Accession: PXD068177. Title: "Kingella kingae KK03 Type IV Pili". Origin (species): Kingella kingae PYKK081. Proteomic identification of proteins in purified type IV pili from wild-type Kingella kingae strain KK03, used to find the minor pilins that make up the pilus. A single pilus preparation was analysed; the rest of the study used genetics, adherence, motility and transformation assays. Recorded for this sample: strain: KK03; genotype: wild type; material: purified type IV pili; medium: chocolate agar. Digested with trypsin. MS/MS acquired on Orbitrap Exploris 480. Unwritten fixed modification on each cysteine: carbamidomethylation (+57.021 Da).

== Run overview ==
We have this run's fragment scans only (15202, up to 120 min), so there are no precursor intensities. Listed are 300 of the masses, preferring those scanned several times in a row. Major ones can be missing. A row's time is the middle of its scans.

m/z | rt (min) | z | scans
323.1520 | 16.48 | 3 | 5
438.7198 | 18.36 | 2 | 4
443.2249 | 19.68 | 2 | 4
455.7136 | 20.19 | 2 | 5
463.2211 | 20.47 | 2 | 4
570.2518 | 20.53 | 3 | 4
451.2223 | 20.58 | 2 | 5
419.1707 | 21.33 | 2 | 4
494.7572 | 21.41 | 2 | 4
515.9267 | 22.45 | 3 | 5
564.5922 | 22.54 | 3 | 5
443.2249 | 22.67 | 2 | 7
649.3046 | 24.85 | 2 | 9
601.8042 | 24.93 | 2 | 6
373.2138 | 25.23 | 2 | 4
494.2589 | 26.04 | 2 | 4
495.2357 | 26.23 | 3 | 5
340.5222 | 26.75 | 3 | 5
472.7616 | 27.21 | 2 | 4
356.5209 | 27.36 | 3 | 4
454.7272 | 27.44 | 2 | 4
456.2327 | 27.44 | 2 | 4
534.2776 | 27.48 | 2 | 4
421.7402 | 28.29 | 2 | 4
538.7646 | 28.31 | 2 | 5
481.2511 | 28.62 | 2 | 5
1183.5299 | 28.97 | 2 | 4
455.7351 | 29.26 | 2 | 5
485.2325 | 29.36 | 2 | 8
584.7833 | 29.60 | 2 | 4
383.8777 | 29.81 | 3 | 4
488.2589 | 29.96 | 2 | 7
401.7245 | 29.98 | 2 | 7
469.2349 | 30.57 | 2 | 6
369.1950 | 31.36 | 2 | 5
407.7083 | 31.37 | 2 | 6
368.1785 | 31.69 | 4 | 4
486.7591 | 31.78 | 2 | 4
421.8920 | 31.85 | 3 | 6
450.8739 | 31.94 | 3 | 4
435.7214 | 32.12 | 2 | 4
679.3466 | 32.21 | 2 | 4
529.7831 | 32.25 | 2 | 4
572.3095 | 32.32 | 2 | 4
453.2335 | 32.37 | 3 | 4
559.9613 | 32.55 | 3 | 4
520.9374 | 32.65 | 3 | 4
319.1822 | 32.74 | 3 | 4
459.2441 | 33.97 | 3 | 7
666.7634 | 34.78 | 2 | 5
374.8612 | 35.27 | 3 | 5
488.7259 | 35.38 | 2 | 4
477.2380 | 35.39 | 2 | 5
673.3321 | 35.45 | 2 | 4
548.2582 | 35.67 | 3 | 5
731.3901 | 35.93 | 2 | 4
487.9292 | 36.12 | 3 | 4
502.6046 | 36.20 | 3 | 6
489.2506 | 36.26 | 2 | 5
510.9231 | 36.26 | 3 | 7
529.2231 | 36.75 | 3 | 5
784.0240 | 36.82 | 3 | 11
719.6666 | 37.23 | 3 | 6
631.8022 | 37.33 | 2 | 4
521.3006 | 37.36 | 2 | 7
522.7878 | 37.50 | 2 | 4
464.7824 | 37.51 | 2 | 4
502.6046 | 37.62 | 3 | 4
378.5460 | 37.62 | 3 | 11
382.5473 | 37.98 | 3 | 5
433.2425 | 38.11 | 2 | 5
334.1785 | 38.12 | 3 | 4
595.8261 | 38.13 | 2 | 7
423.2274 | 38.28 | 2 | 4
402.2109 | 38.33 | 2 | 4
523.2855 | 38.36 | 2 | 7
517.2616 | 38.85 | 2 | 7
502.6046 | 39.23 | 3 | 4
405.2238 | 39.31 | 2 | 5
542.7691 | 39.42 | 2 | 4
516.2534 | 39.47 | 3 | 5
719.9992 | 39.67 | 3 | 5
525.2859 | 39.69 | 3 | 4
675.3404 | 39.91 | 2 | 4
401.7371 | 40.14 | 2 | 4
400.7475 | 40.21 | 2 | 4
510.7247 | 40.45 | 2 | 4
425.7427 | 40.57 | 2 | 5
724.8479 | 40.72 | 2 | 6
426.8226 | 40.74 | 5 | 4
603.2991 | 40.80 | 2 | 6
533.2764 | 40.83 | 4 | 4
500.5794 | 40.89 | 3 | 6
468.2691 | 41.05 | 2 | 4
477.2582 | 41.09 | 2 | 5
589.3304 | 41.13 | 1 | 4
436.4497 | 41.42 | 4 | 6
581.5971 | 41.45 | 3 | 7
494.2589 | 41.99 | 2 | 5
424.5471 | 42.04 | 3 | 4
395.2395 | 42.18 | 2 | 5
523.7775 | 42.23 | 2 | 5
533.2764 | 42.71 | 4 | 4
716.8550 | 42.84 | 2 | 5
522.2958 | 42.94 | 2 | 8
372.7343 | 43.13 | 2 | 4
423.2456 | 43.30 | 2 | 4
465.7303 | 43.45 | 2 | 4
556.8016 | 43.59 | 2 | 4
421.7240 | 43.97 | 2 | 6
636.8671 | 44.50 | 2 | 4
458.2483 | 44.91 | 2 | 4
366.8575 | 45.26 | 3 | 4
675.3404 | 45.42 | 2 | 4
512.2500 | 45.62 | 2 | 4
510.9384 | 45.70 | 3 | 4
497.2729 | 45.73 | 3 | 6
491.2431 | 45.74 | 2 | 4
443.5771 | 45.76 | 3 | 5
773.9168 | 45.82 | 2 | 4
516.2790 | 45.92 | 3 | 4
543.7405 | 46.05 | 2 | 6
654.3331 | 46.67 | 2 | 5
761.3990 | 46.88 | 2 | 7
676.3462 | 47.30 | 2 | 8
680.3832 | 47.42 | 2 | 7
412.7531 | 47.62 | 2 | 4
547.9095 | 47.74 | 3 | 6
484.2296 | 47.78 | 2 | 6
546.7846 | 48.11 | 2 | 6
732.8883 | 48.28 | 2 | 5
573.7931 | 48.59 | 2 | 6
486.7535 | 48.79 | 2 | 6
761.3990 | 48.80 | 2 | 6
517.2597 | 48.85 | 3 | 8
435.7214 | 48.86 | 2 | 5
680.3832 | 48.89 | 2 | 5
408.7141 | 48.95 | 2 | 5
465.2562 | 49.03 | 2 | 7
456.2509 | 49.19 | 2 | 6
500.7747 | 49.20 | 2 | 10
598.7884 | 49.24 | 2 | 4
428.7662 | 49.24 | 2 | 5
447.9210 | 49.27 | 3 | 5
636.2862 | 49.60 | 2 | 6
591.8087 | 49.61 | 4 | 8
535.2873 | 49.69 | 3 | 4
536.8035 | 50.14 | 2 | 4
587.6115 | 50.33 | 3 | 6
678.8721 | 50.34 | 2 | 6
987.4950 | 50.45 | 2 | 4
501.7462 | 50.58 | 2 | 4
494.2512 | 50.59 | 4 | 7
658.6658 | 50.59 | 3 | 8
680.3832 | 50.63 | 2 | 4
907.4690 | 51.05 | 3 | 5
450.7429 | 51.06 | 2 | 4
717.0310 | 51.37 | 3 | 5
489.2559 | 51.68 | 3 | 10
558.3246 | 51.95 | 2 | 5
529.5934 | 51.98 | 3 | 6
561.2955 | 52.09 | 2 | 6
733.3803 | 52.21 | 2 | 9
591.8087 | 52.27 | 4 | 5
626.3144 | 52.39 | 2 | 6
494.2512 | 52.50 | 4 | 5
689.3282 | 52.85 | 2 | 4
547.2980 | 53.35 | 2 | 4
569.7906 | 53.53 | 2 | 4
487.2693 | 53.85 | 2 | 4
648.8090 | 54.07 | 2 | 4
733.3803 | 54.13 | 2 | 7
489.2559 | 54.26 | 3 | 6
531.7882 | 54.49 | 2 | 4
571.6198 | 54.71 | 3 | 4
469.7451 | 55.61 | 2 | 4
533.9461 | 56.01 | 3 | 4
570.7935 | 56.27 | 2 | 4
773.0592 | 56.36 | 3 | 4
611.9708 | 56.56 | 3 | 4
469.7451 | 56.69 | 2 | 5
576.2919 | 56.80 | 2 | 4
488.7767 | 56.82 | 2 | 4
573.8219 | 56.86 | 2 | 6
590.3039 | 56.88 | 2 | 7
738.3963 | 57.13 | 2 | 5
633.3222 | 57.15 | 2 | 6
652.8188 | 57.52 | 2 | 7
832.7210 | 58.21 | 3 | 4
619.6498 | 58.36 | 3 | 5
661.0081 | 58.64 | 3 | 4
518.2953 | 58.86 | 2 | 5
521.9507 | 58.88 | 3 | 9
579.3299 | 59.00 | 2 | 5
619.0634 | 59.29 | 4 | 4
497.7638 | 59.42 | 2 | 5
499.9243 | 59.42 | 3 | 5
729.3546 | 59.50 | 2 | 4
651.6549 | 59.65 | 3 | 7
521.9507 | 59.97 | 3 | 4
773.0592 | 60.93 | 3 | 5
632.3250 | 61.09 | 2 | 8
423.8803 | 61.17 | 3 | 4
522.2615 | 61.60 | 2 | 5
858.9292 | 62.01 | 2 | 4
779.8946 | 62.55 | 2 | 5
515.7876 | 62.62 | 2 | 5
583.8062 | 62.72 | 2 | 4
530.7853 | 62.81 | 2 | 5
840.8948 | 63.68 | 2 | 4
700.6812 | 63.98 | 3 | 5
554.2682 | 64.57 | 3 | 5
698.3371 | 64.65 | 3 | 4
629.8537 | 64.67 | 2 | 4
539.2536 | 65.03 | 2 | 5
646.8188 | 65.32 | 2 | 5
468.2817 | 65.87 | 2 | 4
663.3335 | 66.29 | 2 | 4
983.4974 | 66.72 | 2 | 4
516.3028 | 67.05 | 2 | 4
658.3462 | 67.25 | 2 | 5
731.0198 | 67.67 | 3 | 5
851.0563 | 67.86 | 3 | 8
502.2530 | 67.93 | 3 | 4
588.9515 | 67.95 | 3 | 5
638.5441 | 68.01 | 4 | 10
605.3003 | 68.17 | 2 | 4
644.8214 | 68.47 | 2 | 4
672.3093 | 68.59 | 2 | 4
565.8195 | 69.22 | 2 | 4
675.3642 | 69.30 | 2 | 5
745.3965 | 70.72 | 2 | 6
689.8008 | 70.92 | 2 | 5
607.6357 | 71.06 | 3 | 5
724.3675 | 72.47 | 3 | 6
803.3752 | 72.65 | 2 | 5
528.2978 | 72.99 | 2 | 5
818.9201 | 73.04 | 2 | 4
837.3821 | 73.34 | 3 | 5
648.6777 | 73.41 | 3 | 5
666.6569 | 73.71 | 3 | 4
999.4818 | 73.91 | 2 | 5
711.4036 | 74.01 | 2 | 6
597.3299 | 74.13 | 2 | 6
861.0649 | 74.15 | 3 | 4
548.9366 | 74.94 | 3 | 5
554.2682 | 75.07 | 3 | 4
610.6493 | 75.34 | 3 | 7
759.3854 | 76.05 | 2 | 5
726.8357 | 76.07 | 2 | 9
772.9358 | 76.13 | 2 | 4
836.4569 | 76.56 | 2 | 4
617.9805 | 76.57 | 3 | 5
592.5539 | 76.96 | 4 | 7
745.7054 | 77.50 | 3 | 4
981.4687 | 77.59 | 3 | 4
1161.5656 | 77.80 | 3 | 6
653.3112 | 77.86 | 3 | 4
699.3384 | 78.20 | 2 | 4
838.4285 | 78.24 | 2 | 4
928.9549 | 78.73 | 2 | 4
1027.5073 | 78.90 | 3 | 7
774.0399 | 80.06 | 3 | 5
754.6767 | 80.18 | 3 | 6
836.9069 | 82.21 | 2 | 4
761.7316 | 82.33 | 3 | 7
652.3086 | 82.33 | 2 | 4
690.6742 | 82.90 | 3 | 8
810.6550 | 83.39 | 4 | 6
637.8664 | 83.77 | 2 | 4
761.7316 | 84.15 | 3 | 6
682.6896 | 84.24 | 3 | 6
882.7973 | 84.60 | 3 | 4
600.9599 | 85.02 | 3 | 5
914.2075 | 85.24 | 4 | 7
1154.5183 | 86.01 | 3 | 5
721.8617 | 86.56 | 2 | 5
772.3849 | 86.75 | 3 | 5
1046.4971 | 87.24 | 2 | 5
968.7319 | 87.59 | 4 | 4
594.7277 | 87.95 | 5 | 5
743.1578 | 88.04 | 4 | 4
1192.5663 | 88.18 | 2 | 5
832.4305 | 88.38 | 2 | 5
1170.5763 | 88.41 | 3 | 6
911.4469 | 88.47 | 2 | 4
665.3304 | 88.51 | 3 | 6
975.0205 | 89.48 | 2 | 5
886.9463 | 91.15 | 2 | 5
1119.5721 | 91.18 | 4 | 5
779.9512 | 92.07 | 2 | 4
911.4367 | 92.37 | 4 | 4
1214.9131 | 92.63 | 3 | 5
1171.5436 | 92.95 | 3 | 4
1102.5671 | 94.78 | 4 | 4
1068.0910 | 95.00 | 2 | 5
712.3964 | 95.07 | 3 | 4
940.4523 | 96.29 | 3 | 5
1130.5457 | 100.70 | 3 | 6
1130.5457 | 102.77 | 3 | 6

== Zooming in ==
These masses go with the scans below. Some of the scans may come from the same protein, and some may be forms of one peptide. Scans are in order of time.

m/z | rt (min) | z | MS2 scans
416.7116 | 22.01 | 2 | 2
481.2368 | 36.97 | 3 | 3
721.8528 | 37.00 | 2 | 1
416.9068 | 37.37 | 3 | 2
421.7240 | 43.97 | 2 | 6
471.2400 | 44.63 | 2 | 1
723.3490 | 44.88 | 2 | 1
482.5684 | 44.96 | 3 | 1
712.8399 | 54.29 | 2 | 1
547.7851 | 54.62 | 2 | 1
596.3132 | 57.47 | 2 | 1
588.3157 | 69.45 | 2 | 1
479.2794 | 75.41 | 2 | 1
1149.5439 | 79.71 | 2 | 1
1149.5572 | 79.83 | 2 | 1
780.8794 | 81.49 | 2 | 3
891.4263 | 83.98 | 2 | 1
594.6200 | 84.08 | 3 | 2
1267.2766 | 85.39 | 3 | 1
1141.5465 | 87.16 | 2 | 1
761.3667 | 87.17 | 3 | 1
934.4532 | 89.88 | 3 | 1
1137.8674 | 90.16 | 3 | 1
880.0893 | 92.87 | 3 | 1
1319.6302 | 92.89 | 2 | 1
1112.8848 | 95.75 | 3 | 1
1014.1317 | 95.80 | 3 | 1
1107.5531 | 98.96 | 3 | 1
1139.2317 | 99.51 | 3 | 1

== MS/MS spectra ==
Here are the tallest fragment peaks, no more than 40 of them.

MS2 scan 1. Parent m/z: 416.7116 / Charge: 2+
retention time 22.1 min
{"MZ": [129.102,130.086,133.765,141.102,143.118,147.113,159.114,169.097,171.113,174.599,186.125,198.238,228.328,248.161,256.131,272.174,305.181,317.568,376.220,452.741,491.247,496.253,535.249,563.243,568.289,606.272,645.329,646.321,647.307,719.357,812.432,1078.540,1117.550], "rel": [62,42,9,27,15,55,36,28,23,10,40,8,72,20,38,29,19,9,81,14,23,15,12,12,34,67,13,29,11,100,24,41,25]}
Peak labels:
m/z 129.102: y1-18
m/z 130.086: y1-17
m/z 143.118: a2
m/z 147.113: y1
m/z 171.113: b2
m/z 186.125: y2-18
m/z 305.181: y3
m/z 376.220: y4
m/z 491.247: y5
ID: IGGNDATGK, good, 90%
Protein: PilC1 (pilC1, B6SE66)

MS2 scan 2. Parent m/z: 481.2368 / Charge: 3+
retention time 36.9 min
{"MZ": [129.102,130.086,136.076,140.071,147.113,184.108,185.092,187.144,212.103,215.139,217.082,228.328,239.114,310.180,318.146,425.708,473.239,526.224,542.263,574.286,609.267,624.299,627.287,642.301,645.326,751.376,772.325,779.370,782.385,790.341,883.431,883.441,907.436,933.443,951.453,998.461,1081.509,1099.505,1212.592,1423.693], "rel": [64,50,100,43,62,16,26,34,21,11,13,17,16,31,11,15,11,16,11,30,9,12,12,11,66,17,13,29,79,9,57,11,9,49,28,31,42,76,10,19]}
Peak labels:
m/z 129.102: y1-18
m/z 130.086: y1-17
m/z 136.076: immonium Y
m/z 147.113: y1
m/z 187.144: internal TL-28
m/z 212.103: b2-18
m/z 215.139: internal TL
m/z 217.082: internal TD
m/z 239.114: internal TH
m/z 310.180: y2
m/z 425.708: b8-18^2
m/z 473.239: y3
m/z 574.286: y4
m/z 645.326: y5
m/z 779.370: b7-18
m/z 782.385: y6
m/z 883.431: y7
m/z 951.453: b9-18
m/z 998.461: y8
m/z 1099.505: y9
m/z 1212.592: y10
ID: QTLTDTHATYYK, firm, 99%
Protein: PilC1 (pilC1, B6SE66)

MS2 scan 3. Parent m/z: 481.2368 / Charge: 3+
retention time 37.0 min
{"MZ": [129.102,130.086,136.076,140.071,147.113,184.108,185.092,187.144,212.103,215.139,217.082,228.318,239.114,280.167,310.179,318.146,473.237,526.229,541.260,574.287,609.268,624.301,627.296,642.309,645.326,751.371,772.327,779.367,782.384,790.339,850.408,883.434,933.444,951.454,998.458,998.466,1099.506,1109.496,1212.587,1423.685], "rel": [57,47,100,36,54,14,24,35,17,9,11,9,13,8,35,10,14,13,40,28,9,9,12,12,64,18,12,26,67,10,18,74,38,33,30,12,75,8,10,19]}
The same precursor as scan 2 and at about the same time. Recurring here: that scan's y3, y4, y5, y6, y7, y8, y9 and y10.
Peak labels:
m/z 129.102: y1-18
m/z 130.086: y1-17
m/z 136.076: immonium Y
m/z 147.113: y1
m/z 187.144: internal TL-28
m/z 212.103: b2-18
m/z 215.139: internal TL
m/z 217.082: internal TD
m/z 239.114: internal TH
m/z 310.179: y2
m/z 473.237: y3
m/z 541.260: b5-18
m/z 574.287: y4
m/z 642.309: b6-18
m/z 645.326: y5
m/z 779.367: b7-18
m/z 782.384: y6
m/z 850.408: b8-18
m/z 883.434: y7
m/z 951.454: b9-18
m/z 998.458: y8
m/z 1099.506: y9
m/z 1212.587: y10
ID: QTLTDTHATYYK, firm, 99%
Protein: PilC1 (pilC1, B6SE66)

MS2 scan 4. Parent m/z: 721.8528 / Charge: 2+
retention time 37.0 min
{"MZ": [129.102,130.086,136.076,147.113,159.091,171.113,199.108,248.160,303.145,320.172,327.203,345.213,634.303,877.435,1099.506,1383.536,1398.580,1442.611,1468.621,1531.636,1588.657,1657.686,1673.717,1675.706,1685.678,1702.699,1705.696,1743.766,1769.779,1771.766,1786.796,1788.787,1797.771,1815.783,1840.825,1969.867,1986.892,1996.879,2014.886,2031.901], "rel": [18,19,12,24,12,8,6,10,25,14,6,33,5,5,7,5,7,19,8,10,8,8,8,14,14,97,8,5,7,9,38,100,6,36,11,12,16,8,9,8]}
Peak labels:
m/z 129.102: y1-18
m/z 130.086: y1-17
m/z 136.076: immonium Y
m/z 147.113: y1
m/z 1099.506: y9
ID: QTLTDTHATYYK via the M+1 peak, tentative, 60%
Protein: PilC1 (pilC1, B6SE66), if the peptide is right

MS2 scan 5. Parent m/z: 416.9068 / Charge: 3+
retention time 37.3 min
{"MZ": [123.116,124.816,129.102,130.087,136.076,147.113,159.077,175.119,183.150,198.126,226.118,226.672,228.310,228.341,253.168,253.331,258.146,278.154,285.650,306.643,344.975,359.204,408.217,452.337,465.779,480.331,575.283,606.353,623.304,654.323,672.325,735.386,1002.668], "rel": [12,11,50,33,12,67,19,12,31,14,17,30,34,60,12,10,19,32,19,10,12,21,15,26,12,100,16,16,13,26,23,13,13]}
Peak labels:
m/z 175.119: y1
m/z 253.168: b2-17
m/z 359.204: y3
m/z 452.337: a4
m/z 480.331: b4
m/z 575.283: y5
m/z 654.323: y6-18
m/z 672.325: y6
ID: IRPIPPTDSPR, firm, 99%
Protein: PilC1 (pilC1, B6SE66)

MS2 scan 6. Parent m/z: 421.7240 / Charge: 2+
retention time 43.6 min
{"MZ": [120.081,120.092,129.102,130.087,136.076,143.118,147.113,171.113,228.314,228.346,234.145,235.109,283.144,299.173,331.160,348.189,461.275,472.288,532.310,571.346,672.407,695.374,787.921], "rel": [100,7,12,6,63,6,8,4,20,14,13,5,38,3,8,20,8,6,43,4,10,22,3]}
Peak labels:
m/z 120.081: immonium F
m/z 129.102: y1-18
m/z 130.087: y1-17
m/z 136.076: immonium Y
m/z 147.113: y1
m/z 234.145: y2
m/z 235.109: internal YA
m/z 283.144: a2
m/z 299.173: internal ALN
m/z 331.160: y3-17
m/z 348.189: y3
m/z 461.275: y4
m/z 532.310: y5
m/z 695.374: y6
ID: FYALNSK, firm, 99%
Protein: PilC1 (pilC1, B6SE66)

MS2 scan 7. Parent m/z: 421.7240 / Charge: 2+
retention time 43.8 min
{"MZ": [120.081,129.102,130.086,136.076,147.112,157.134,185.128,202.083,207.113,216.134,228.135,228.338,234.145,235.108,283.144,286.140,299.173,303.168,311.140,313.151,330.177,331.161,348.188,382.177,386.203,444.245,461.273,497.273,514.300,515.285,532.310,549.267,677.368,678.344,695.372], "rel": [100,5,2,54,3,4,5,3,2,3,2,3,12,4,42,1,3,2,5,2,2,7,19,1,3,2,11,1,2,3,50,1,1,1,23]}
Same precursor as scan 6 and at about the same time. The peaks in common include that scan's y1, y2, y3, y4, y5 and y6.
Peak labels:
m/z 120.081: immonium F
m/z 129.102: y1-18
m/z 130.086: y1-17
m/z 136.076: immonium Y
m/z 147.112: y1
m/z 157.134: internal AL-28
m/z 185.128: internal AL
m/z 202.083: internal NS
m/z 207.113: internal YA-28
m/z 216.134: y2-18
m/z 228.135: internal LN
m/z 234.145: y2
m/z 235.108: internal YA
m/z 283.144: a2
m/z 299.173: internal ALN
m/z 311.140: b2
m/z 330.177: y3-18
m/z 331.161: y3-17
m/z 348.188: y3
m/z 382.177: b3
m/z 386.203: internal ALNS
m/z 444.245: y4-17
m/z 461.273: y4
m/z 514.300: y5-18
m/z 515.285: y5-17
m/z 532.310: y5
m/z 677.368: y6-18
m/z 678.344: y6-17
m/z 695.372: y6
ID: FYALNSK, firm, 99%
Protein: PilC1 (pilC1, B6SE66)

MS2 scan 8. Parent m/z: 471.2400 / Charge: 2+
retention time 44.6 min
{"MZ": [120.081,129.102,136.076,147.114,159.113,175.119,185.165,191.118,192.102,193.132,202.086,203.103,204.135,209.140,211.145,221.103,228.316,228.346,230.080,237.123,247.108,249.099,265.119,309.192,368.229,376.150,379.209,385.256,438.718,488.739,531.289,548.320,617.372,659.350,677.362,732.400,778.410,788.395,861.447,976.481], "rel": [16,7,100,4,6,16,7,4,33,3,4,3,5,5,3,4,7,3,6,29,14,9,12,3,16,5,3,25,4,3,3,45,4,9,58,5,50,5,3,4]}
Peak labels:
m/z 136.076: immonium Y
m/z 175.119: y1
m/z 211.145: internal PL
m/z 237.123: a2
m/z 247.108: b2-18
m/z 265.119: b2
m/z 368.229: y3-17
m/z 376.150: b3-18
m/z 385.256: y3
m/z 531.289: y4-17
m/z 548.320: y4
m/z 659.350: y5-18
m/z 677.362: y5
m/z 778.410: y6
ID: YTEYPLR, firm, 99%
Protein: PilC1 (pilC1, B6SE66)

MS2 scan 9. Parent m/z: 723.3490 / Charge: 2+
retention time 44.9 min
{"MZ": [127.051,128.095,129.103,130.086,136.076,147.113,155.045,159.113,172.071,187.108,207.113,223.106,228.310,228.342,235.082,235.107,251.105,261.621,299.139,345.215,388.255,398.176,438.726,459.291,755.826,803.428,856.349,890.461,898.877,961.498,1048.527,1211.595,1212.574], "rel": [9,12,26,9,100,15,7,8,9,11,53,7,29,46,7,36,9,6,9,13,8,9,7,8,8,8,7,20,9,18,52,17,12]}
Peak labels:
m/z 129.103: y1-18
m/z 130.086: y1-17
m/z 136.076: immonium Y
m/z 147.113: y1
m/z 207.113: a2
m/z 235.107: b2
m/z 251.105: internal YS
m/z 388.255: y3
m/z 398.176: b3
m/z 459.291: y4
m/z 803.428: y7
m/z 890.461: y8
m/z 961.498: y9
m/z 1048.527: y10
m/z 1211.595: y11
ID: AYYSASDQTALQK, firm, 99%
Protein: PilC1 (pilC1, B6SE66)

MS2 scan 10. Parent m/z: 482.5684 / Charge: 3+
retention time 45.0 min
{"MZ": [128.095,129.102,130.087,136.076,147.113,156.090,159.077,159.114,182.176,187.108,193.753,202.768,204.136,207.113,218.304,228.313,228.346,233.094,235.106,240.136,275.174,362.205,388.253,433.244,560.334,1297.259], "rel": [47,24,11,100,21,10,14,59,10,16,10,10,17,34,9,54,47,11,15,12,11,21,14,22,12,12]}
The same neutral mass as scan 9, in a different charge state and at about the same time. Recurring here: that scan's b2, y1 and y3.
Peak labels:
m/z 129.102: y1-18
m/z 130.087: y1-17
m/z 136.076: immonium Y
m/z 147.113: y1
m/z 207.113: a2
m/z 235.106: b2
m/z 275.174: y2
m/z 388.253: y3
m/z 560.334: y5
ID: AYYSASDQTALQK, good, 90%
Protein: PilC1 (pilC1, B6SE66)

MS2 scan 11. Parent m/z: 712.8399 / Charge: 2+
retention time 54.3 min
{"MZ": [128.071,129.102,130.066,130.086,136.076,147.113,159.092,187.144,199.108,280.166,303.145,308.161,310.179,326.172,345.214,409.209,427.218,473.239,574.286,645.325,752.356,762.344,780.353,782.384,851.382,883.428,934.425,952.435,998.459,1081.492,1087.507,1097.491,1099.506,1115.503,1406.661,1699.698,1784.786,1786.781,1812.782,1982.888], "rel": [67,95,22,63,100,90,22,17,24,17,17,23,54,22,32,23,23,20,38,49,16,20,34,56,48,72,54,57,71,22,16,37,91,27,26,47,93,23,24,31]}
Relative to scan 2, the neutral mass is about 17.02 Da lighter. Recurring here: that scan's y2, y3, y4, y5, y6, y7, y8 and y9.
Peak labels:
m/z 129.102: y1-18
m/z 130.086: y1-17
m/z 136.076: immonium Y
m/z 147.113: y1
m/z 308.161: b3-18
m/z 310.179: y2
m/z 326.172: b3
m/z 409.209: b4-18
m/z 427.218: b4
m/z 473.239: y3
m/z 574.286: y4
m/z 645.325: y5
m/z 752.356: a7
m/z 762.344: b7-18
m/z 780.353: b7
m/z 782.384: y6
m/z 851.382: b8
m/z 883.428: y7
m/z 934.425: b9-18
m/z 952.435: b9
m/z 998.459: y8
m/z 1081.492: y9-18
m/z 1087.507: a10
m/z 1097.491: b10-18
m/z 1099.506: y9
m/z 1115.503: b10
ID: (pyro)-QTLTDTHATYYK, firm, 99%
Protein: PilC1 (pilC1, B6SE66)

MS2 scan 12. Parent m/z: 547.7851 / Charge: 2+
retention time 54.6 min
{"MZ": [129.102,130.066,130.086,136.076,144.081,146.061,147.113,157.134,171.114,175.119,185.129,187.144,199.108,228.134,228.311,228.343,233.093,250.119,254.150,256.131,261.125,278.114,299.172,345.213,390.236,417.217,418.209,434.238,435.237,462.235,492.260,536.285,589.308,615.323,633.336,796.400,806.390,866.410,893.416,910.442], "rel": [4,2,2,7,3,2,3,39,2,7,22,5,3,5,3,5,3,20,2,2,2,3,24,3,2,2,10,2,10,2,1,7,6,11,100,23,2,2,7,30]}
Peak labels:
m/z 136.076: immonium Y
m/z 157.134: a2
m/z 171.114: internal PT-28
m/z 175.119: y1
m/z 185.129: b2
m/z 199.108: internal PT
m/z 228.134: internal LN
m/z 250.119: internal NY-28
m/z 261.125: internal YP
m/z 278.114: internal NY
m/z 299.172: b3
m/z 418.209: y3-17
m/z 434.238: a4
m/z 435.237: y3
m/z 462.235: b4
m/z 536.285: y4
m/z 615.323: y5-18
m/z 633.336: y5
m/z 796.400: y6
m/z 893.416: y7-17
m/z 910.442: y7
ID: ALNYPTPYR, firm, 99%
Protein: PilC1 (pilC1, B6SE66)

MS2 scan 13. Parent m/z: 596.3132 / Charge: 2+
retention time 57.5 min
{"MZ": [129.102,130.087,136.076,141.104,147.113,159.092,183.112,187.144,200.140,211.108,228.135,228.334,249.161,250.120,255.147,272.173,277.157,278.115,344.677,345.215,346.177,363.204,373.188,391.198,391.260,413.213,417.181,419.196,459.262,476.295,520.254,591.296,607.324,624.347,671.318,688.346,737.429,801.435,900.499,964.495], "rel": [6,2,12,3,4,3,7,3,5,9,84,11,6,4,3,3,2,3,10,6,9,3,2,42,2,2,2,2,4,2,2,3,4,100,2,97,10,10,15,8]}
Peak labels:
m/z 136.076: immonium Y
m/z 200.140: a2
m/z 211.108: b2-17
m/z 228.135: b2
m/z 249.161: internal YL-28
m/z 250.120: internal NY-28
m/z 255.147: y2-17
m/z 272.173: y2
m/z 277.157: internal YL
m/z 278.115: internal NY
m/z 344.677: y6^2
m/z 363.204: a3
m/z 373.188: b3-18
m/z 391.198: b3
m/z 417.181: internal PATM(ox)
m/z 520.254: y4
m/z 591.296: y5
m/z 624.347: y6-64
m/z 671.318: y6-17
m/z 688.346: y6
m/z 737.429: y7-64
m/z 801.435: y7
m/z 900.499: y8-64
m/z 964.495: y8
ID: LNYLPATM(ox)PR, firm, 99%
Protein: PilC1 (pilC1, B6SE66)

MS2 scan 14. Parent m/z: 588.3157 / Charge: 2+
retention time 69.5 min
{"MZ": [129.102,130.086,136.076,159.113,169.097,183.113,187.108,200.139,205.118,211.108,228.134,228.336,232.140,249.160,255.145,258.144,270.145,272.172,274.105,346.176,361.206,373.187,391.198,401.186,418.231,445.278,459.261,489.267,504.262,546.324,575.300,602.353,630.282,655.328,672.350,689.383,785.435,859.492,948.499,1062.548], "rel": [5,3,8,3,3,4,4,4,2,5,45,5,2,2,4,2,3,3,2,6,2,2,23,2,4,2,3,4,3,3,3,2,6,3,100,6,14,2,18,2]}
Against scan 13, the neutral mass is about 16.00 Da lighter. The peaks in common include scan 13's b2, b3 and y2. Shifted by that mass: scan 13's y4 to 504.262, y5 to 575.300, y6 to 672.350, y7 to 785.435, y8 to 948.499.
Peak labels:
m/z 136.076: immonium Y
m/z 169.097: internal PA
m/z 200.139: a2
m/z 211.108: b2-17
m/z 228.134: b2
m/z 255.145: y2-17
m/z 270.145: internal PAT
m/z 272.172: y2
m/z 373.187: b3-18
m/z 391.198: b3
m/z 401.186: internal PATM
m/z 504.262: y4
m/z 575.300: y5
m/z 655.328: y6-17
m/z 672.350: y6
m/z 785.435: y7
m/z 948.499: y8
m/z 1062.548: y9
ID: LNYLPATMPR, firm, 99%
Protein: PilC1 (pilC1, B6SE66)

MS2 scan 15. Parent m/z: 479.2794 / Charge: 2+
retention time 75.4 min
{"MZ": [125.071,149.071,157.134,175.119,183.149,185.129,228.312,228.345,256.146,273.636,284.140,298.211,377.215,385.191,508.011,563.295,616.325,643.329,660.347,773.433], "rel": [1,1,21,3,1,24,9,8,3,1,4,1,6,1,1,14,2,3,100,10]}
Peak labels:
m/z 157.134: a2
m/z 175.119: y1
m/z 185.129: b2
m/z 256.146: internal PW-28
m/z 273.636: y4-17^2
m/z 284.140: internal PW
m/z 298.211: b3
m/z 377.215: y3
m/z 385.191: internal PWT
m/z 563.295: y4
m/z 660.347: y5
m/z 773.433: y6
ID: ALLPWTTR, firm, 99%
Protein: PilC1 (pilC1, B6SE66)

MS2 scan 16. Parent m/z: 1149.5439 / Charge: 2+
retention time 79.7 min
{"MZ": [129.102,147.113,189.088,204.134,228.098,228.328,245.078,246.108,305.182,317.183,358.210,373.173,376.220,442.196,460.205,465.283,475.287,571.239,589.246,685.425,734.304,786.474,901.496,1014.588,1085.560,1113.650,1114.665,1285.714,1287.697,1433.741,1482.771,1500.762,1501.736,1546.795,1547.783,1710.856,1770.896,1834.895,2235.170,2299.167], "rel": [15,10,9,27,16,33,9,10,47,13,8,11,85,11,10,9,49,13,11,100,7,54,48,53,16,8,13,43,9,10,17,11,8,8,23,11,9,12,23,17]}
Peak labels:
m/z 129.102: y1-18
m/z 147.113: y1
m/z 189.088: b2
m/z 204.134: y2
m/z 228.098: b3-18
m/z 245.078: internal DE
m/z 246.108: b3
m/z 305.182: y3
m/z 358.210: y4-18
m/z 373.173: internal TGVD
m/z 376.220: y4
m/z 442.196: b5-18
m/z 460.205: b5
m/z 475.287: y5
m/z 571.239: b6-18
m/z 589.246: b6
m/z 685.425: y7
m/z 734.304: b7-18
m/z 786.474: y8
m/z 901.496: y9
m/z 1014.588: y10
m/z 1113.650: y11
m/z 1285.714: y13
m/z 1546.795: y15
ID: STGVDEYNM(ox)GDVLDTPIVATGK, firm, 99%
Protein: PilC1 (pilC1, B6SE66)

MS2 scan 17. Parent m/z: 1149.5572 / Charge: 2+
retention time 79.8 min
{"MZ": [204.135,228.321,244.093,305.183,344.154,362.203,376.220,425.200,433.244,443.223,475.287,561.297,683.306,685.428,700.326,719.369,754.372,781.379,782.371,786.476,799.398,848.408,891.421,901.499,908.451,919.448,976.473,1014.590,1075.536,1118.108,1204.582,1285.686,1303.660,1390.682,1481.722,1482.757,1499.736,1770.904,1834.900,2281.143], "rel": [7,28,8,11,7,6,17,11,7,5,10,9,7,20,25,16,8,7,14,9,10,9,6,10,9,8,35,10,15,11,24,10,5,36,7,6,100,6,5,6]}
Same precursor as scan 16 and at about the same time. Shared peaks include scan 16's y3, y4, y5, y7, y8, y9, y10 and y13.
Peak labels:
m/z 204.135: y2
m/z 305.183: y3
m/z 376.220: y4
m/z 475.287: y5
m/z 685.428: y7
m/z 786.476: y8
m/z 901.499: y9
m/z 1014.590: y10
m/z 1285.686: y13
ID: STGVDEYNM(ox)GDVLDTPIVATGK, good, 90%
Protein: PilC1 (pilC1, B6SE66)

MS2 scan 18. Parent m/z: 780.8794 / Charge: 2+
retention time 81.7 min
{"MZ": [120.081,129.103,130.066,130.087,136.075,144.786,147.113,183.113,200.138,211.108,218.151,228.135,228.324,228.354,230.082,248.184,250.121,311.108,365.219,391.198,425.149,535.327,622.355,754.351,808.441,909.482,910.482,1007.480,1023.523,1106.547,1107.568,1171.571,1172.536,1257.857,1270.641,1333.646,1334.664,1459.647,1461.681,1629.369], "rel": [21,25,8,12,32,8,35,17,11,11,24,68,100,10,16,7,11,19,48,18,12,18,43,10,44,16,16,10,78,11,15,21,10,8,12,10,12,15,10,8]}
Peak labels:
m/z 120.081: immonium F
m/z 129.103: y1-18
m/z 130.087: y1-17
m/z 136.075: immonium Y
m/z 147.113: y1
m/z 200.138: a2
m/z 211.108: b2-17
m/z 218.151: y2
m/z 228.135: b2
m/z 311.108: internal YM(ox)
m/z 365.219: y3
m/z 391.198: b3
m/z 425.149: internal NYM(ox)
m/z 535.327: y5
m/z 622.355: y6
m/z 808.441: y7
m/z 909.482: y8
m/z 910.482: y8 13C
m/z 1023.523: y9
m/z 1333.646: y11
ID: INYM(ox)NTWSGIFAK, firm, 99%
Protein: PilC1 (pilC1, B6SE66)

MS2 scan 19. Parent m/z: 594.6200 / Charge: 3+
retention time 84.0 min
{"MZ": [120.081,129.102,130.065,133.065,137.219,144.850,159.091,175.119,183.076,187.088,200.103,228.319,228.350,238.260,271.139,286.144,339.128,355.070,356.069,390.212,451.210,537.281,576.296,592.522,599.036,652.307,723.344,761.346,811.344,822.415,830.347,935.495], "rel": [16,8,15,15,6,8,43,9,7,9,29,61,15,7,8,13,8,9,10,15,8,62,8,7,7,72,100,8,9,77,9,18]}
Peak labels:
m/z 120.081: immonium F
m/z 159.091: immonium W
m/z 175.119: y1
m/z 183.076: b2-17
m/z 200.103: b2
m/z 271.139: b3
m/z 390.212: y3
m/z 537.281: y4
m/z 652.307: y5
m/z 723.344: y6
m/z 822.415: y7
m/z 830.347: b8-17
m/z 935.495: y8
ID: AQADTSSWLVADFSQR, firm, 99%
Protein: PilC1 (pilC1, B6SE66)

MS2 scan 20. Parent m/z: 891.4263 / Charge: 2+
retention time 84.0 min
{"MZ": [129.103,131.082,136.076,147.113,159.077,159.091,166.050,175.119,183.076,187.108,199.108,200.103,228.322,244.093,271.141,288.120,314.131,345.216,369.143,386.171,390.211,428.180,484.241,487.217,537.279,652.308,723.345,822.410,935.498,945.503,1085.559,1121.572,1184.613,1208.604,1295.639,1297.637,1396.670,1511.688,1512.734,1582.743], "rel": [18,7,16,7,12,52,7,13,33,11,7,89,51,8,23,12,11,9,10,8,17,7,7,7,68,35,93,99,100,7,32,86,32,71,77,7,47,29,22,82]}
Same neutral mass as scan 19, in a different charge state and at about the same time. Recurring here: scan 19's b3, y1, y3, y4, y5, y6, y7 and y8.
Peak labels:
m/z 159.091: immonium W
m/z 175.119: y1
m/z 183.076: b2-17
m/z 200.103: b2
m/z 271.141: b3
m/z 288.120: internal ADT
m/z 369.143: b4-17
m/z 386.171: b4
m/z 390.211: y3
m/z 487.217: b5
m/z 537.279: y4
m/z 652.308: y5
m/z 723.345: y6
m/z 822.410: y7
m/z 935.498: y8
m/z 1121.572: y9
m/z 1208.604: y10
m/z 1295.639: y11
m/z 1396.670: y12
m/z 1582.743: y14
ID: AQADTSSWLVADFSQR, firm, 99%
Protein: PilC1 (pilC1, B6SE66)

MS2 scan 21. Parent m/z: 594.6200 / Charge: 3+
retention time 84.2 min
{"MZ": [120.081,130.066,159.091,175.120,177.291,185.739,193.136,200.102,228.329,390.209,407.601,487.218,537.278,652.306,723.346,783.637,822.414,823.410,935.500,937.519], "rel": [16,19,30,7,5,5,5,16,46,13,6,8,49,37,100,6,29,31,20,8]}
The same precursor as scan 19 and at about the same time. Recurring here: that scan's b2, y1, y3, y4, y5, y6, y7 and y8.
Peak labels:
m/z 120.081: immonium F
m/z 159.091: immonium W
m/z 175.120: y1
m/z 200.102: b2
m/z 390.209: y3
m/z 487.218: b5
m/z 537.278: y4
m/z 652.306: y5
m/z 723.346: y6
m/z 822.414: y7
m/z 935.500: y8
ID: AQADTSSWLVADFSQR, firm, 99%
Protein: PilC1 (pilC1, B6SE66)

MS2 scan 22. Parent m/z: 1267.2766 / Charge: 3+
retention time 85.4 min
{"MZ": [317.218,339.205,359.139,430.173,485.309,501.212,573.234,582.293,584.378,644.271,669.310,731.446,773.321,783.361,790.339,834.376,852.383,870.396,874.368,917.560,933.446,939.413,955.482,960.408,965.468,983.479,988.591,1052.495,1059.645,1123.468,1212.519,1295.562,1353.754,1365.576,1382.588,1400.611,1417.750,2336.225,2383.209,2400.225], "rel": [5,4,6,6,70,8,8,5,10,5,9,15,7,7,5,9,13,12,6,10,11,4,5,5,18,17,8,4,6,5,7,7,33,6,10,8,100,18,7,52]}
Peak labels:
m/z 317.218: y3
m/z 339.205: internal PAGL
m/z 359.139: internal PNM(ox)
m/z 430.173: internal PNM(ox)A
m/z 485.309: y5
m/z 501.212: internal PNM(ox)AA
m/z 573.234: b5-17
m/z 584.378: y6
m/z 644.271: b6-17
m/z 731.446: y7
m/z 773.321: b7-17
m/z 790.339: b7
m/z 874.368: b8-17
m/z 960.408: b9-18
m/z 988.591: y10
m/z 1123.468: b10-18
m/z 1212.519: b11
m/z 1295.562: b12-18
m/z 1353.754: y14-64
m/z 1382.588: b13-18
m/z 1400.611: b13
m/z 1417.750: y14
m/z 2336.225: y25-64
m/z 2383.209: y25-17
m/z 2400.225: y25
ID: QQSVM(ox)AETSYATSPPSATGASNSIPNM(ox)AASVFVPAGLK, good, 90%
Protein: PilC1 (pilC1, B6SE66)

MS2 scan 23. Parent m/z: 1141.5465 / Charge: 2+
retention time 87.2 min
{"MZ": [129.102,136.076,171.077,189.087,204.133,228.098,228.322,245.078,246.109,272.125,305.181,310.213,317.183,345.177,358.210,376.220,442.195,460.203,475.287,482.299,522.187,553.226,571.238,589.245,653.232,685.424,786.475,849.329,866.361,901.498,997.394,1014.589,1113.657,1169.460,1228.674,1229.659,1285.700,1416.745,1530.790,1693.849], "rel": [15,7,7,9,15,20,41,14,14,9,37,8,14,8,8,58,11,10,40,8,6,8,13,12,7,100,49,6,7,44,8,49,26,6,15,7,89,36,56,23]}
Against scan 16, the neutral mass is about 15.99 Da lighter. Shared peaks include that scan's y4, y5, y7, y8, y9, y10, y11 and y13. Moved by the same mass: that scan's y15 to 1530.790.
Peak labels:
m/z 129.102: y1-18
m/z 136.076: immonium Y
m/z 171.077: b2-18
m/z 189.087: b2
m/z 204.133: y2
m/z 228.098: b3-18
m/z 245.078: internal DE
m/z 246.109: b3
m/z 272.125: internal GVD
m/z 305.181: y3
m/z 310.213: internal PIV
m/z 317.183: a4
m/z 345.177: b4
m/z 358.210: y4-18
m/z 376.220: y4
m/z 442.195: b5-18
m/z 460.203: b5
m/z 475.287: y5
m/z 482.299: internal PIVAT
m/z 522.187: internal DEYN
m/z 571.238: b6-18
m/z 589.245: b6
m/z 685.424: y7
m/z 786.475: y8
m/z 849.329: b8-17
m/z 866.361: b8
m/z 901.498: y9
m/z 997.394: b9
m/z 1014.589: y10
m/z 1113.657: y11
m/z 1169.460: b11
m/z 1228.674: y12
m/z 1285.700: y13
m/z 1416.745: y14
m/z 1530.790: y15
m/z 1693.849: y16
ID: STGVDEYNMGDVLDTPIVATGK, firm, 99%
Protein: PilC1 (pilC1, B6SE66)

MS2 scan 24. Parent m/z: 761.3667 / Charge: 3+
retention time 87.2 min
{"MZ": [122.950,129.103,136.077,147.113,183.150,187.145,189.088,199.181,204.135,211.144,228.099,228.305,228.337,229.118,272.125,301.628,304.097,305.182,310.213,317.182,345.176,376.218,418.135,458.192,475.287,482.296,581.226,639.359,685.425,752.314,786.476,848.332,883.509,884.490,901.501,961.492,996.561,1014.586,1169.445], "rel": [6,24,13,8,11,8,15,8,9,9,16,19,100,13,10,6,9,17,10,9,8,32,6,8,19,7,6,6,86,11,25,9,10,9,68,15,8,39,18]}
Same neutral mass as scan 23, in a different charge state and at about the same time. Shared peaks include that scan's y2, y3, y4, y5, y7, y8, y9 and y10.
Peak labels:
m/z 129.103: y1-18
m/z 136.077: immonium Y
m/z 147.113: y1
m/z 183.150: internal PI-28
m/z 189.088: b2
m/z 204.135: y2
m/z 211.144: internal PI
m/z 228.099: b3-18
m/z 229.118: internal LD
m/z 272.125: internal GVD
m/z 304.097: internal MGD
m/z 305.182: y3
m/z 310.213: internal PIV
m/z 317.182: a4
m/z 345.176: b4
m/z 376.218: y4
m/z 475.287: y5
m/z 482.296: internal PIVAT
m/z 685.425: y7
m/z 752.314: b7
m/z 786.476: y8
m/z 901.501: y9
m/z 1014.586: y10
m/z 1169.445: b11
ID: STGVDEYNMGDVLDTPIVATGK, firm, 99%
Protein: PilC1 (pilC1, B6SE66)

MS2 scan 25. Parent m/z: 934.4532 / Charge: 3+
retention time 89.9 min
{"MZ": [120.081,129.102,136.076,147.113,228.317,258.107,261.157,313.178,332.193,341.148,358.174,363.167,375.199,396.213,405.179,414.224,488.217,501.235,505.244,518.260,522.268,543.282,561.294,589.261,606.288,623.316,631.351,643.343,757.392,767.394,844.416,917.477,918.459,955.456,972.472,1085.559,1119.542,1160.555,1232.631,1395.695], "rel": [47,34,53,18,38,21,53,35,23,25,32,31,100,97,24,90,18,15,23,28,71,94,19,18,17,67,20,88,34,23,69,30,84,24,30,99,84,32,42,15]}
Peak labels:
m/z 120.081: immonium F
m/z 129.102: y1-18
m/z 136.076: immonium Y
m/z 147.113: y1
m/z 258.107: b2
m/z 332.193: y3
m/z 358.174: internal TAAN
m/z 363.167: internal FQS
m/z 405.179: b3
m/z 501.235: b4-17
m/z 518.260: b4
m/z 631.351: b5
m/z 643.343: y6
m/z 757.392: y7
m/z 844.416: y8
m/z 955.456: y9-17
m/z 972.472: y9
m/z 1119.542: y10
m/z 1160.555: b11
m/z 1232.631: y11
m/z 1395.695: y12
ID: QEFLITAANDGM(ox)VYLFQSNPDVNAK, firm, 98%
Protein: PilC1 (pilC1, B6SE66)

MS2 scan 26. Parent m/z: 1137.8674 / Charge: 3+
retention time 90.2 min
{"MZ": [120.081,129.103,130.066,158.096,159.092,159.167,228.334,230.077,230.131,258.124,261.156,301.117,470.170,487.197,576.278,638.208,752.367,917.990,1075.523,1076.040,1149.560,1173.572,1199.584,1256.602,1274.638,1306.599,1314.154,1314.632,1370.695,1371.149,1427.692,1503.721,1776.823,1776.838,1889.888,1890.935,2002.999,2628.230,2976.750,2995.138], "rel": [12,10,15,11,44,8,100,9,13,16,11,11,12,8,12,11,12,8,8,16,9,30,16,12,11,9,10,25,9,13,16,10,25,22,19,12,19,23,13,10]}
Peak labels:
m/z 120.081: immonium F
m/z 129.103: y1-18
m/z 159.092: immonium W
m/z 230.077: internal ND
m/z 230.131: a2
m/z 258.124: b2
m/z 261.156: y2
m/z 301.117: internal AND
m/z 470.170: b4-17
m/z 487.197: b4
m/z 576.278: y4
m/z 752.367: y12^2
m/z 1075.523: y18^2
m/z 1173.572: y9
m/z 1199.584: y20^2
m/z 1256.602: y21^2
m/z 1274.638: y10
m/z 1427.692: y24^2
m/z 1503.721: y12
m/z 1776.823: y15
m/z 1889.888: y16
m/z 2002.999: y17
ID: WANDANLDNTFFLLSADTQTPQRTDEWNK, firm, 98%
Protein: PilC1 (pilC1, B6SE66)

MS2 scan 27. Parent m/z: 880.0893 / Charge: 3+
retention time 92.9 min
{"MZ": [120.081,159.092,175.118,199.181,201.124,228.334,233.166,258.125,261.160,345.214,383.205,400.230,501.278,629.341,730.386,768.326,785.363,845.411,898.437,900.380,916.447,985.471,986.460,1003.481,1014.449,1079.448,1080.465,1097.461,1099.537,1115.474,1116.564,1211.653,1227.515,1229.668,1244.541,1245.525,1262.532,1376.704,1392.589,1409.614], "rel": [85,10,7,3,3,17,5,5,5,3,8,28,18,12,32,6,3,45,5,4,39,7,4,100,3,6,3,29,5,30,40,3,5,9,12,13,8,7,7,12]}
Against scan 26, this peptide measures about 773.33 Da lighter. The peaks in common include scan 26's b2. Shifted by that mass: scan 26's y9 to 400.230 (y3 here), y12 to 730.386 (y6 here), y15 to 1003.481 (y9 here), y16 to 1116.564 (y10 here).
Peak labels:
m/z 120.081: immonium F
m/z 159.092: immonium W
m/z 175.118: y1
m/z 201.124: internal LS
m/z 233.166: internal FL-28
m/z 258.125: b2
m/z 261.160: internal FL
m/z 383.205: y3-17
m/z 400.230: y3
m/z 501.278: y4
m/z 629.341: y5
m/z 730.386: y6
m/z 768.326: b7-17
m/z 785.363: b7
m/z 845.411: y7
m/z 898.437: y8-18
m/z 900.380: b8
m/z 916.447: y8
m/z 985.471: y9-18
m/z 986.460: y9-17
m/z 1003.481: y9
m/z 1097.461: b10-18
m/z 1099.537: y10-17
m/z 1115.474: b10
m/z 1116.564: y10
m/z 1211.653: y11-18
m/z 1244.541: b11-18
m/z 1245.525: b11-17
m/z 1262.532: b11
m/z 1376.704: y12
m/z 1392.589: b12-17
m/z 1409.614: b12
ID: WANDANLDNTFFLLSADTQTPQR, firm, 99%
Protein: PilC1 (pilC1, B6SE66)

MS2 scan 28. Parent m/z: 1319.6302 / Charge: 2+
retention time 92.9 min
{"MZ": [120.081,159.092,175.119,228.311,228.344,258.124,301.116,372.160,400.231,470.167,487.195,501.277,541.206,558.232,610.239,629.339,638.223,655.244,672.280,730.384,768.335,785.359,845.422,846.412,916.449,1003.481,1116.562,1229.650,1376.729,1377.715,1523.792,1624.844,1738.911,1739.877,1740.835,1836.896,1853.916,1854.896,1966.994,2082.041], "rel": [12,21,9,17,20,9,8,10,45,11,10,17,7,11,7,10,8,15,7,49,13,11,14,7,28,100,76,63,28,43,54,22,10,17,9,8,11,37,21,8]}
Same neutral mass as scan 27, at another charge and at about the same time. The peaks in common include that scan's y4, y5, y6, y7, y8, y9, y10 and y12.
Peak labels:
m/z 120.081: immonium F
m/z 159.092: immonium W
m/z 175.119: y1
m/z 258.124: b2
m/z 301.116: internal AND
m/z 400.231: y3
m/z 470.167: b4-17
m/z 487.195: b4
m/z 501.277: y4
m/z 541.206: b5-17
m/z 558.232: b5
m/z 629.339: y5
m/z 655.244: b6-17
m/z 672.280: b6
m/z 730.384: y6
m/z 768.335: b7-17
m/z 785.359: b7
m/z 845.422: y7
m/z 916.449: y8
m/z 1003.481: y9
m/z 1116.562: y10
m/z 1229.650: y11
m/z 1376.729: y12
m/z 1523.792: y13
m/z 1624.844: y14
m/z 1836.896: y16-17
m/z 1853.916: y16
m/z 1966.994: y17
ID: WANDANLDNTFFLLSADTQTPQR, firm, 99%
Protein: PilC1 (pilC1, B6SE66)

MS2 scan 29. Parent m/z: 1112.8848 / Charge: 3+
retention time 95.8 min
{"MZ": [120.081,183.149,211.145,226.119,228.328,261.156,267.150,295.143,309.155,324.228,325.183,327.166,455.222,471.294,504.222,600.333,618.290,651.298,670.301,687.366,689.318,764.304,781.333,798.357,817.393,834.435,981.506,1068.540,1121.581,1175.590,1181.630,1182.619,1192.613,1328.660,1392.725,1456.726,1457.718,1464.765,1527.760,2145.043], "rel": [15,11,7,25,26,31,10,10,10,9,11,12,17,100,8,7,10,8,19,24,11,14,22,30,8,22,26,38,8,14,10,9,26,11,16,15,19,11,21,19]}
Peak labels:
m/z 120.081: immonium F
m/z 183.149: internal PI-28
m/z 211.145: internal PI
m/z 226.119: internal QP
m/z 261.156: y2
m/z 267.150: a2
m/z 295.143: b2
m/z 309.155: internal PQT-18
m/z 324.228: internal PIL
m/z 327.166: internal PQT
m/z 471.294: y4
m/z 504.222: internal FNNQ
m/z 600.333: y5
m/z 618.290: internal PQTQY
m/z 670.301: b5
m/z 687.366: y6
m/z 781.333: b6-17
m/z 798.357: b6
m/z 834.435: y7
m/z 981.506: y8
m/z 1068.540: y9
m/z 1121.581: b9
m/z 1175.590: b10-17
m/z 1181.630: y10
m/z 1192.613: b10
m/z 1328.660: y11
m/z 1392.725: y13-64
m/z 1456.726: y13
m/z 1457.718: y13 13C
m/z 1527.760: y14
m/z 2145.043: y19
ID: FFFNNQPILAPQTQYAGAM(ox)LSFFSEPINK, firm, 99%
Protein: PilC1 (pilC1, B6SE66)

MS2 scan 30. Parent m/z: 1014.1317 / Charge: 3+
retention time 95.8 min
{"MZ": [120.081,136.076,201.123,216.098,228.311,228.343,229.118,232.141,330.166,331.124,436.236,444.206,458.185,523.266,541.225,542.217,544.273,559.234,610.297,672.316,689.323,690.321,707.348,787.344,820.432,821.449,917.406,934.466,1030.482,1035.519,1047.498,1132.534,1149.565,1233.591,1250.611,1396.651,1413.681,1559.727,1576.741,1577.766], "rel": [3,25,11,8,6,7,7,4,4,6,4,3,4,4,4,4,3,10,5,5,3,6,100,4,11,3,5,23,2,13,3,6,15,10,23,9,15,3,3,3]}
Peak labels:
m/z 120.081: immonium F
m/z 136.076: immonium Y
m/z 201.123: a2
m/z 216.098: internal TN
m/z 229.118: b2
m/z 232.141: y2
m/z 330.166: b3
m/z 331.124: internal TND
m/z 436.236: y4
m/z 444.206: b4
m/z 458.185: internal NDLD
m/z 523.266: y5
m/z 541.225: b5-18
m/z 542.217: b5-17
m/z 559.234: b5
m/z 610.297: y6
m/z 672.316: b6
m/z 690.321: y7-17
m/z 707.348: y7
m/z 787.344: b7
m/z 820.432: y8
m/z 934.466: y9
m/z 1030.482: b9-17
m/z 1035.519: y10
m/z 1047.498: b9
m/z 1132.534: y11-17
m/z 1149.565: y11
m/z 1233.591: y12-17
m/z 1250.611: y12
m/z 1396.651: y13-17
m/z 1413.681: y13
m/z 1559.727: y14-17
m/z 1576.741: y14
ID: DLTNDLDFLDSGSAYYTNTNLPSSGFGR, firm, 99%
Protein: PilC1 (pilC1, B6SE66)

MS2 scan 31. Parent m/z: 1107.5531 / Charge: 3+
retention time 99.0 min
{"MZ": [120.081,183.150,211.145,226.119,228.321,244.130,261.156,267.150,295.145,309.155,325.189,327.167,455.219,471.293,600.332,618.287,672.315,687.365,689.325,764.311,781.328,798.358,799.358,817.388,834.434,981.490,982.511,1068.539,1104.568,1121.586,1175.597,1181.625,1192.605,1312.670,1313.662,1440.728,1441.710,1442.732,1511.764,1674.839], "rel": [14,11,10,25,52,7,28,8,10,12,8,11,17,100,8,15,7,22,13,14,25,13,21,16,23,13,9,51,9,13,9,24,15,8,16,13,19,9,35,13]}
Relative to scan 29, this peptide measures about 16.00 Da lighter. The peaks in common include scan 29's y2, y4, y5, y6, y7, y8, y9 and y10. Shifted by that mass: that scan's y11 to 1312.670, y13 to 1440.728, y14 to 1511.764.
Peak labels:
m/z 120.081: immonium F
m/z 183.150: internal PI-28
m/z 211.145: internal PI
m/z 226.119: internal QP
m/z 244.130: y2-17
m/z 261.156: y2
m/z 267.150: a2
m/z 295.145: b2
m/z 309.155: internal PQT-18
m/z 325.189: internal PIN
m/z 327.167: internal PQT
m/z 471.293: y4
m/z 600.332: y5
m/z 618.287: internal PQTQY
m/z 687.365: y6
m/z 689.325: internal PQTQYA
m/z 781.328: b6-17
m/z 798.358: b6
m/z 834.434: y7
m/z 981.490: y8
m/z 1068.539: y9
m/z 1104.568: b9-17
m/z 1121.586: b9
m/z 1175.597: b10-17
m/z 1181.625: y10
m/z 1192.605: b10
m/z 1312.670: y11
m/z 1440.728: y13
m/z 1511.764: y14
m/z 1674.839: y15
ID: FFFNNQPILAPQTQYAGAMLSFFSEPINK, firm, 99%
Protein: PilC1 (pilC1, B6SE66)

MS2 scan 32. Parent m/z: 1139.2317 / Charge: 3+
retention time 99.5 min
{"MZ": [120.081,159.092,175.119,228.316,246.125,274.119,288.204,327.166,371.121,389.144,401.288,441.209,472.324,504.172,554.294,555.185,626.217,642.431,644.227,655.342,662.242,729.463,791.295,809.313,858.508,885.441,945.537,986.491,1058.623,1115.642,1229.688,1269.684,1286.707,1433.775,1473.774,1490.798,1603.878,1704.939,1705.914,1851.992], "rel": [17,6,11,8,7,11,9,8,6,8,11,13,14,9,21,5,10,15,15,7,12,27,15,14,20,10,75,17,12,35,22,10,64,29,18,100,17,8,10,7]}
Peak labels:
m/z 120.081: immonium F
m/z 159.092: immonium W
m/z 175.119: y1
m/z 246.125: a2
m/z 274.119: b2
m/z 288.204: y2
m/z 327.166: internal PTQ
m/z 389.144: b3
m/z 401.288: y3
m/z 441.209: internal PTQN
m/z 472.324: y4
m/z 504.172: b4
m/z 554.294: internal PTQNI
m/z 642.431: y6
m/z 644.227: b6-18
m/z 655.342: internal PTQNIT
m/z 662.242: b6
m/z 729.463: y7
m/z 791.295: b7-18
m/z 809.313: b7
m/z 858.508: y8
m/z 945.537: y9
m/z 1058.623: y10
m/z 1115.642: y11
m/z 1229.688: y12
m/z 1269.684: y13-17
m/z 1286.707: y13
m/z 1433.775: y14
m/z 1473.774: y15-17
m/z 1490.798: y15
m/z 1603.878: y16
m/z 1704.939: y17
m/z 1851.992: y18
ID: SWDDSAFPTQNITTFTIGFGNGLSESGLALLR, firm, 99%
Protein: PilC1 (pilC1, B6SE66)

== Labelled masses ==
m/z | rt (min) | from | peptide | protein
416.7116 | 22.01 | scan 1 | IGGNDATGK | pilC1
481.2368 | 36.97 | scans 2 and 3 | QTLTDTHATYYK | pilC1
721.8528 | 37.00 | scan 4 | QTLTDTHATYYK via the M+1 peak (uncertain) | pilC1, if the peptide is right
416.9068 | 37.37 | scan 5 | IRPIPPTDSPR | pilC1
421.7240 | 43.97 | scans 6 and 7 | FYALNSK | pilC1
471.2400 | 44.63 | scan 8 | YTEYPLR | pilC1
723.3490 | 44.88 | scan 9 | AYYSASDQTALQK | pilC1
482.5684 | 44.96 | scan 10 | AYYSASDQTALQK | pilC1
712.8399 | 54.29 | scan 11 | (pyro)-QTLTDTHATYYK | pilC1
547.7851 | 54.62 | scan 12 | ALNYPTPYR | pilC1
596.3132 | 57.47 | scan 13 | LNYLPATM(ox)PR | pilC1
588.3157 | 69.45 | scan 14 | LNYLPATMPR | pilC1
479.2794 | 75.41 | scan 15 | ALLPWTTR | pilC1
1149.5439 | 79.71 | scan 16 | STGVDEYNM(ox)GDVLDTPIVATGK | pilC1
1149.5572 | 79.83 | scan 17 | STGVDEYNM(ox)GDVLDTPIVATGK | pilC1
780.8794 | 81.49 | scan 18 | INYM(ox)NTWSGIFAK | pilC1
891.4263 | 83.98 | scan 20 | AQADTSSWLVADFSQR | pilC1
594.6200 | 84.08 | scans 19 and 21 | AQADTSSWLVADFSQR | pilC1
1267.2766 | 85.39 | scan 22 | QQSVM(ox)AETSYATSPPSATGASNSIPNM(ox)AASVFVPAGLK | pilC1
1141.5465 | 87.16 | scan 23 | STGVDEYNMGDVLDTPIVATGK | pilC1
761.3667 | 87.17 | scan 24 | STGVDEYNMGDVLDTPIVATGK | pilC1
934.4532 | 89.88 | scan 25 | QEFLITAANDGM(ox)VYLFQSNPDVNAK | pilC1
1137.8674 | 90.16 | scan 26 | WANDANLDNTFFLLSADTQTPQRTDEWNK | pilC1
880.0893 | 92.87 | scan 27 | WANDANLDNTFFLLSADTQTPQR | pilC1
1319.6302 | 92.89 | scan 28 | WANDANLDNTFFLLSADTQTPQR | pilC1
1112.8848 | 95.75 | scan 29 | FFFNNQPILAPQTQYAGAM(ox)LSFFSEPINK | pilC1
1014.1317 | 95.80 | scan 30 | DLTNDLDFLDSGSAYYTNTNLPSSGFGR | pilC1
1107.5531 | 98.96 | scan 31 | FFFNNQPILAPQTQYAGAMLSFFSEPINK | pilC1
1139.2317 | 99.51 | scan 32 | SWDDSAFPTQNITTFTIGFGNGLSESGLALLR | pilC1

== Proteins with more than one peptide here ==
- Scans 1, 2, 3, 5, 6, 7, 8, 9, 10, 11, 12, 13, 14, 15, 16, 17, 18, 19, 20, 21, 22, 23, 24, 25, 26, 27, 28, 29, 30, 31 and 32: 19 peptides of PilC1 (pilC1, B6SE66). These scans cover residues 304-316, 318-352, 356-384, 389-429, 445-457, 501-538, 544-566, 578-614, 626-667, 676-700 and 707-728 of its 1362 residues. Scan 4 may belong here too.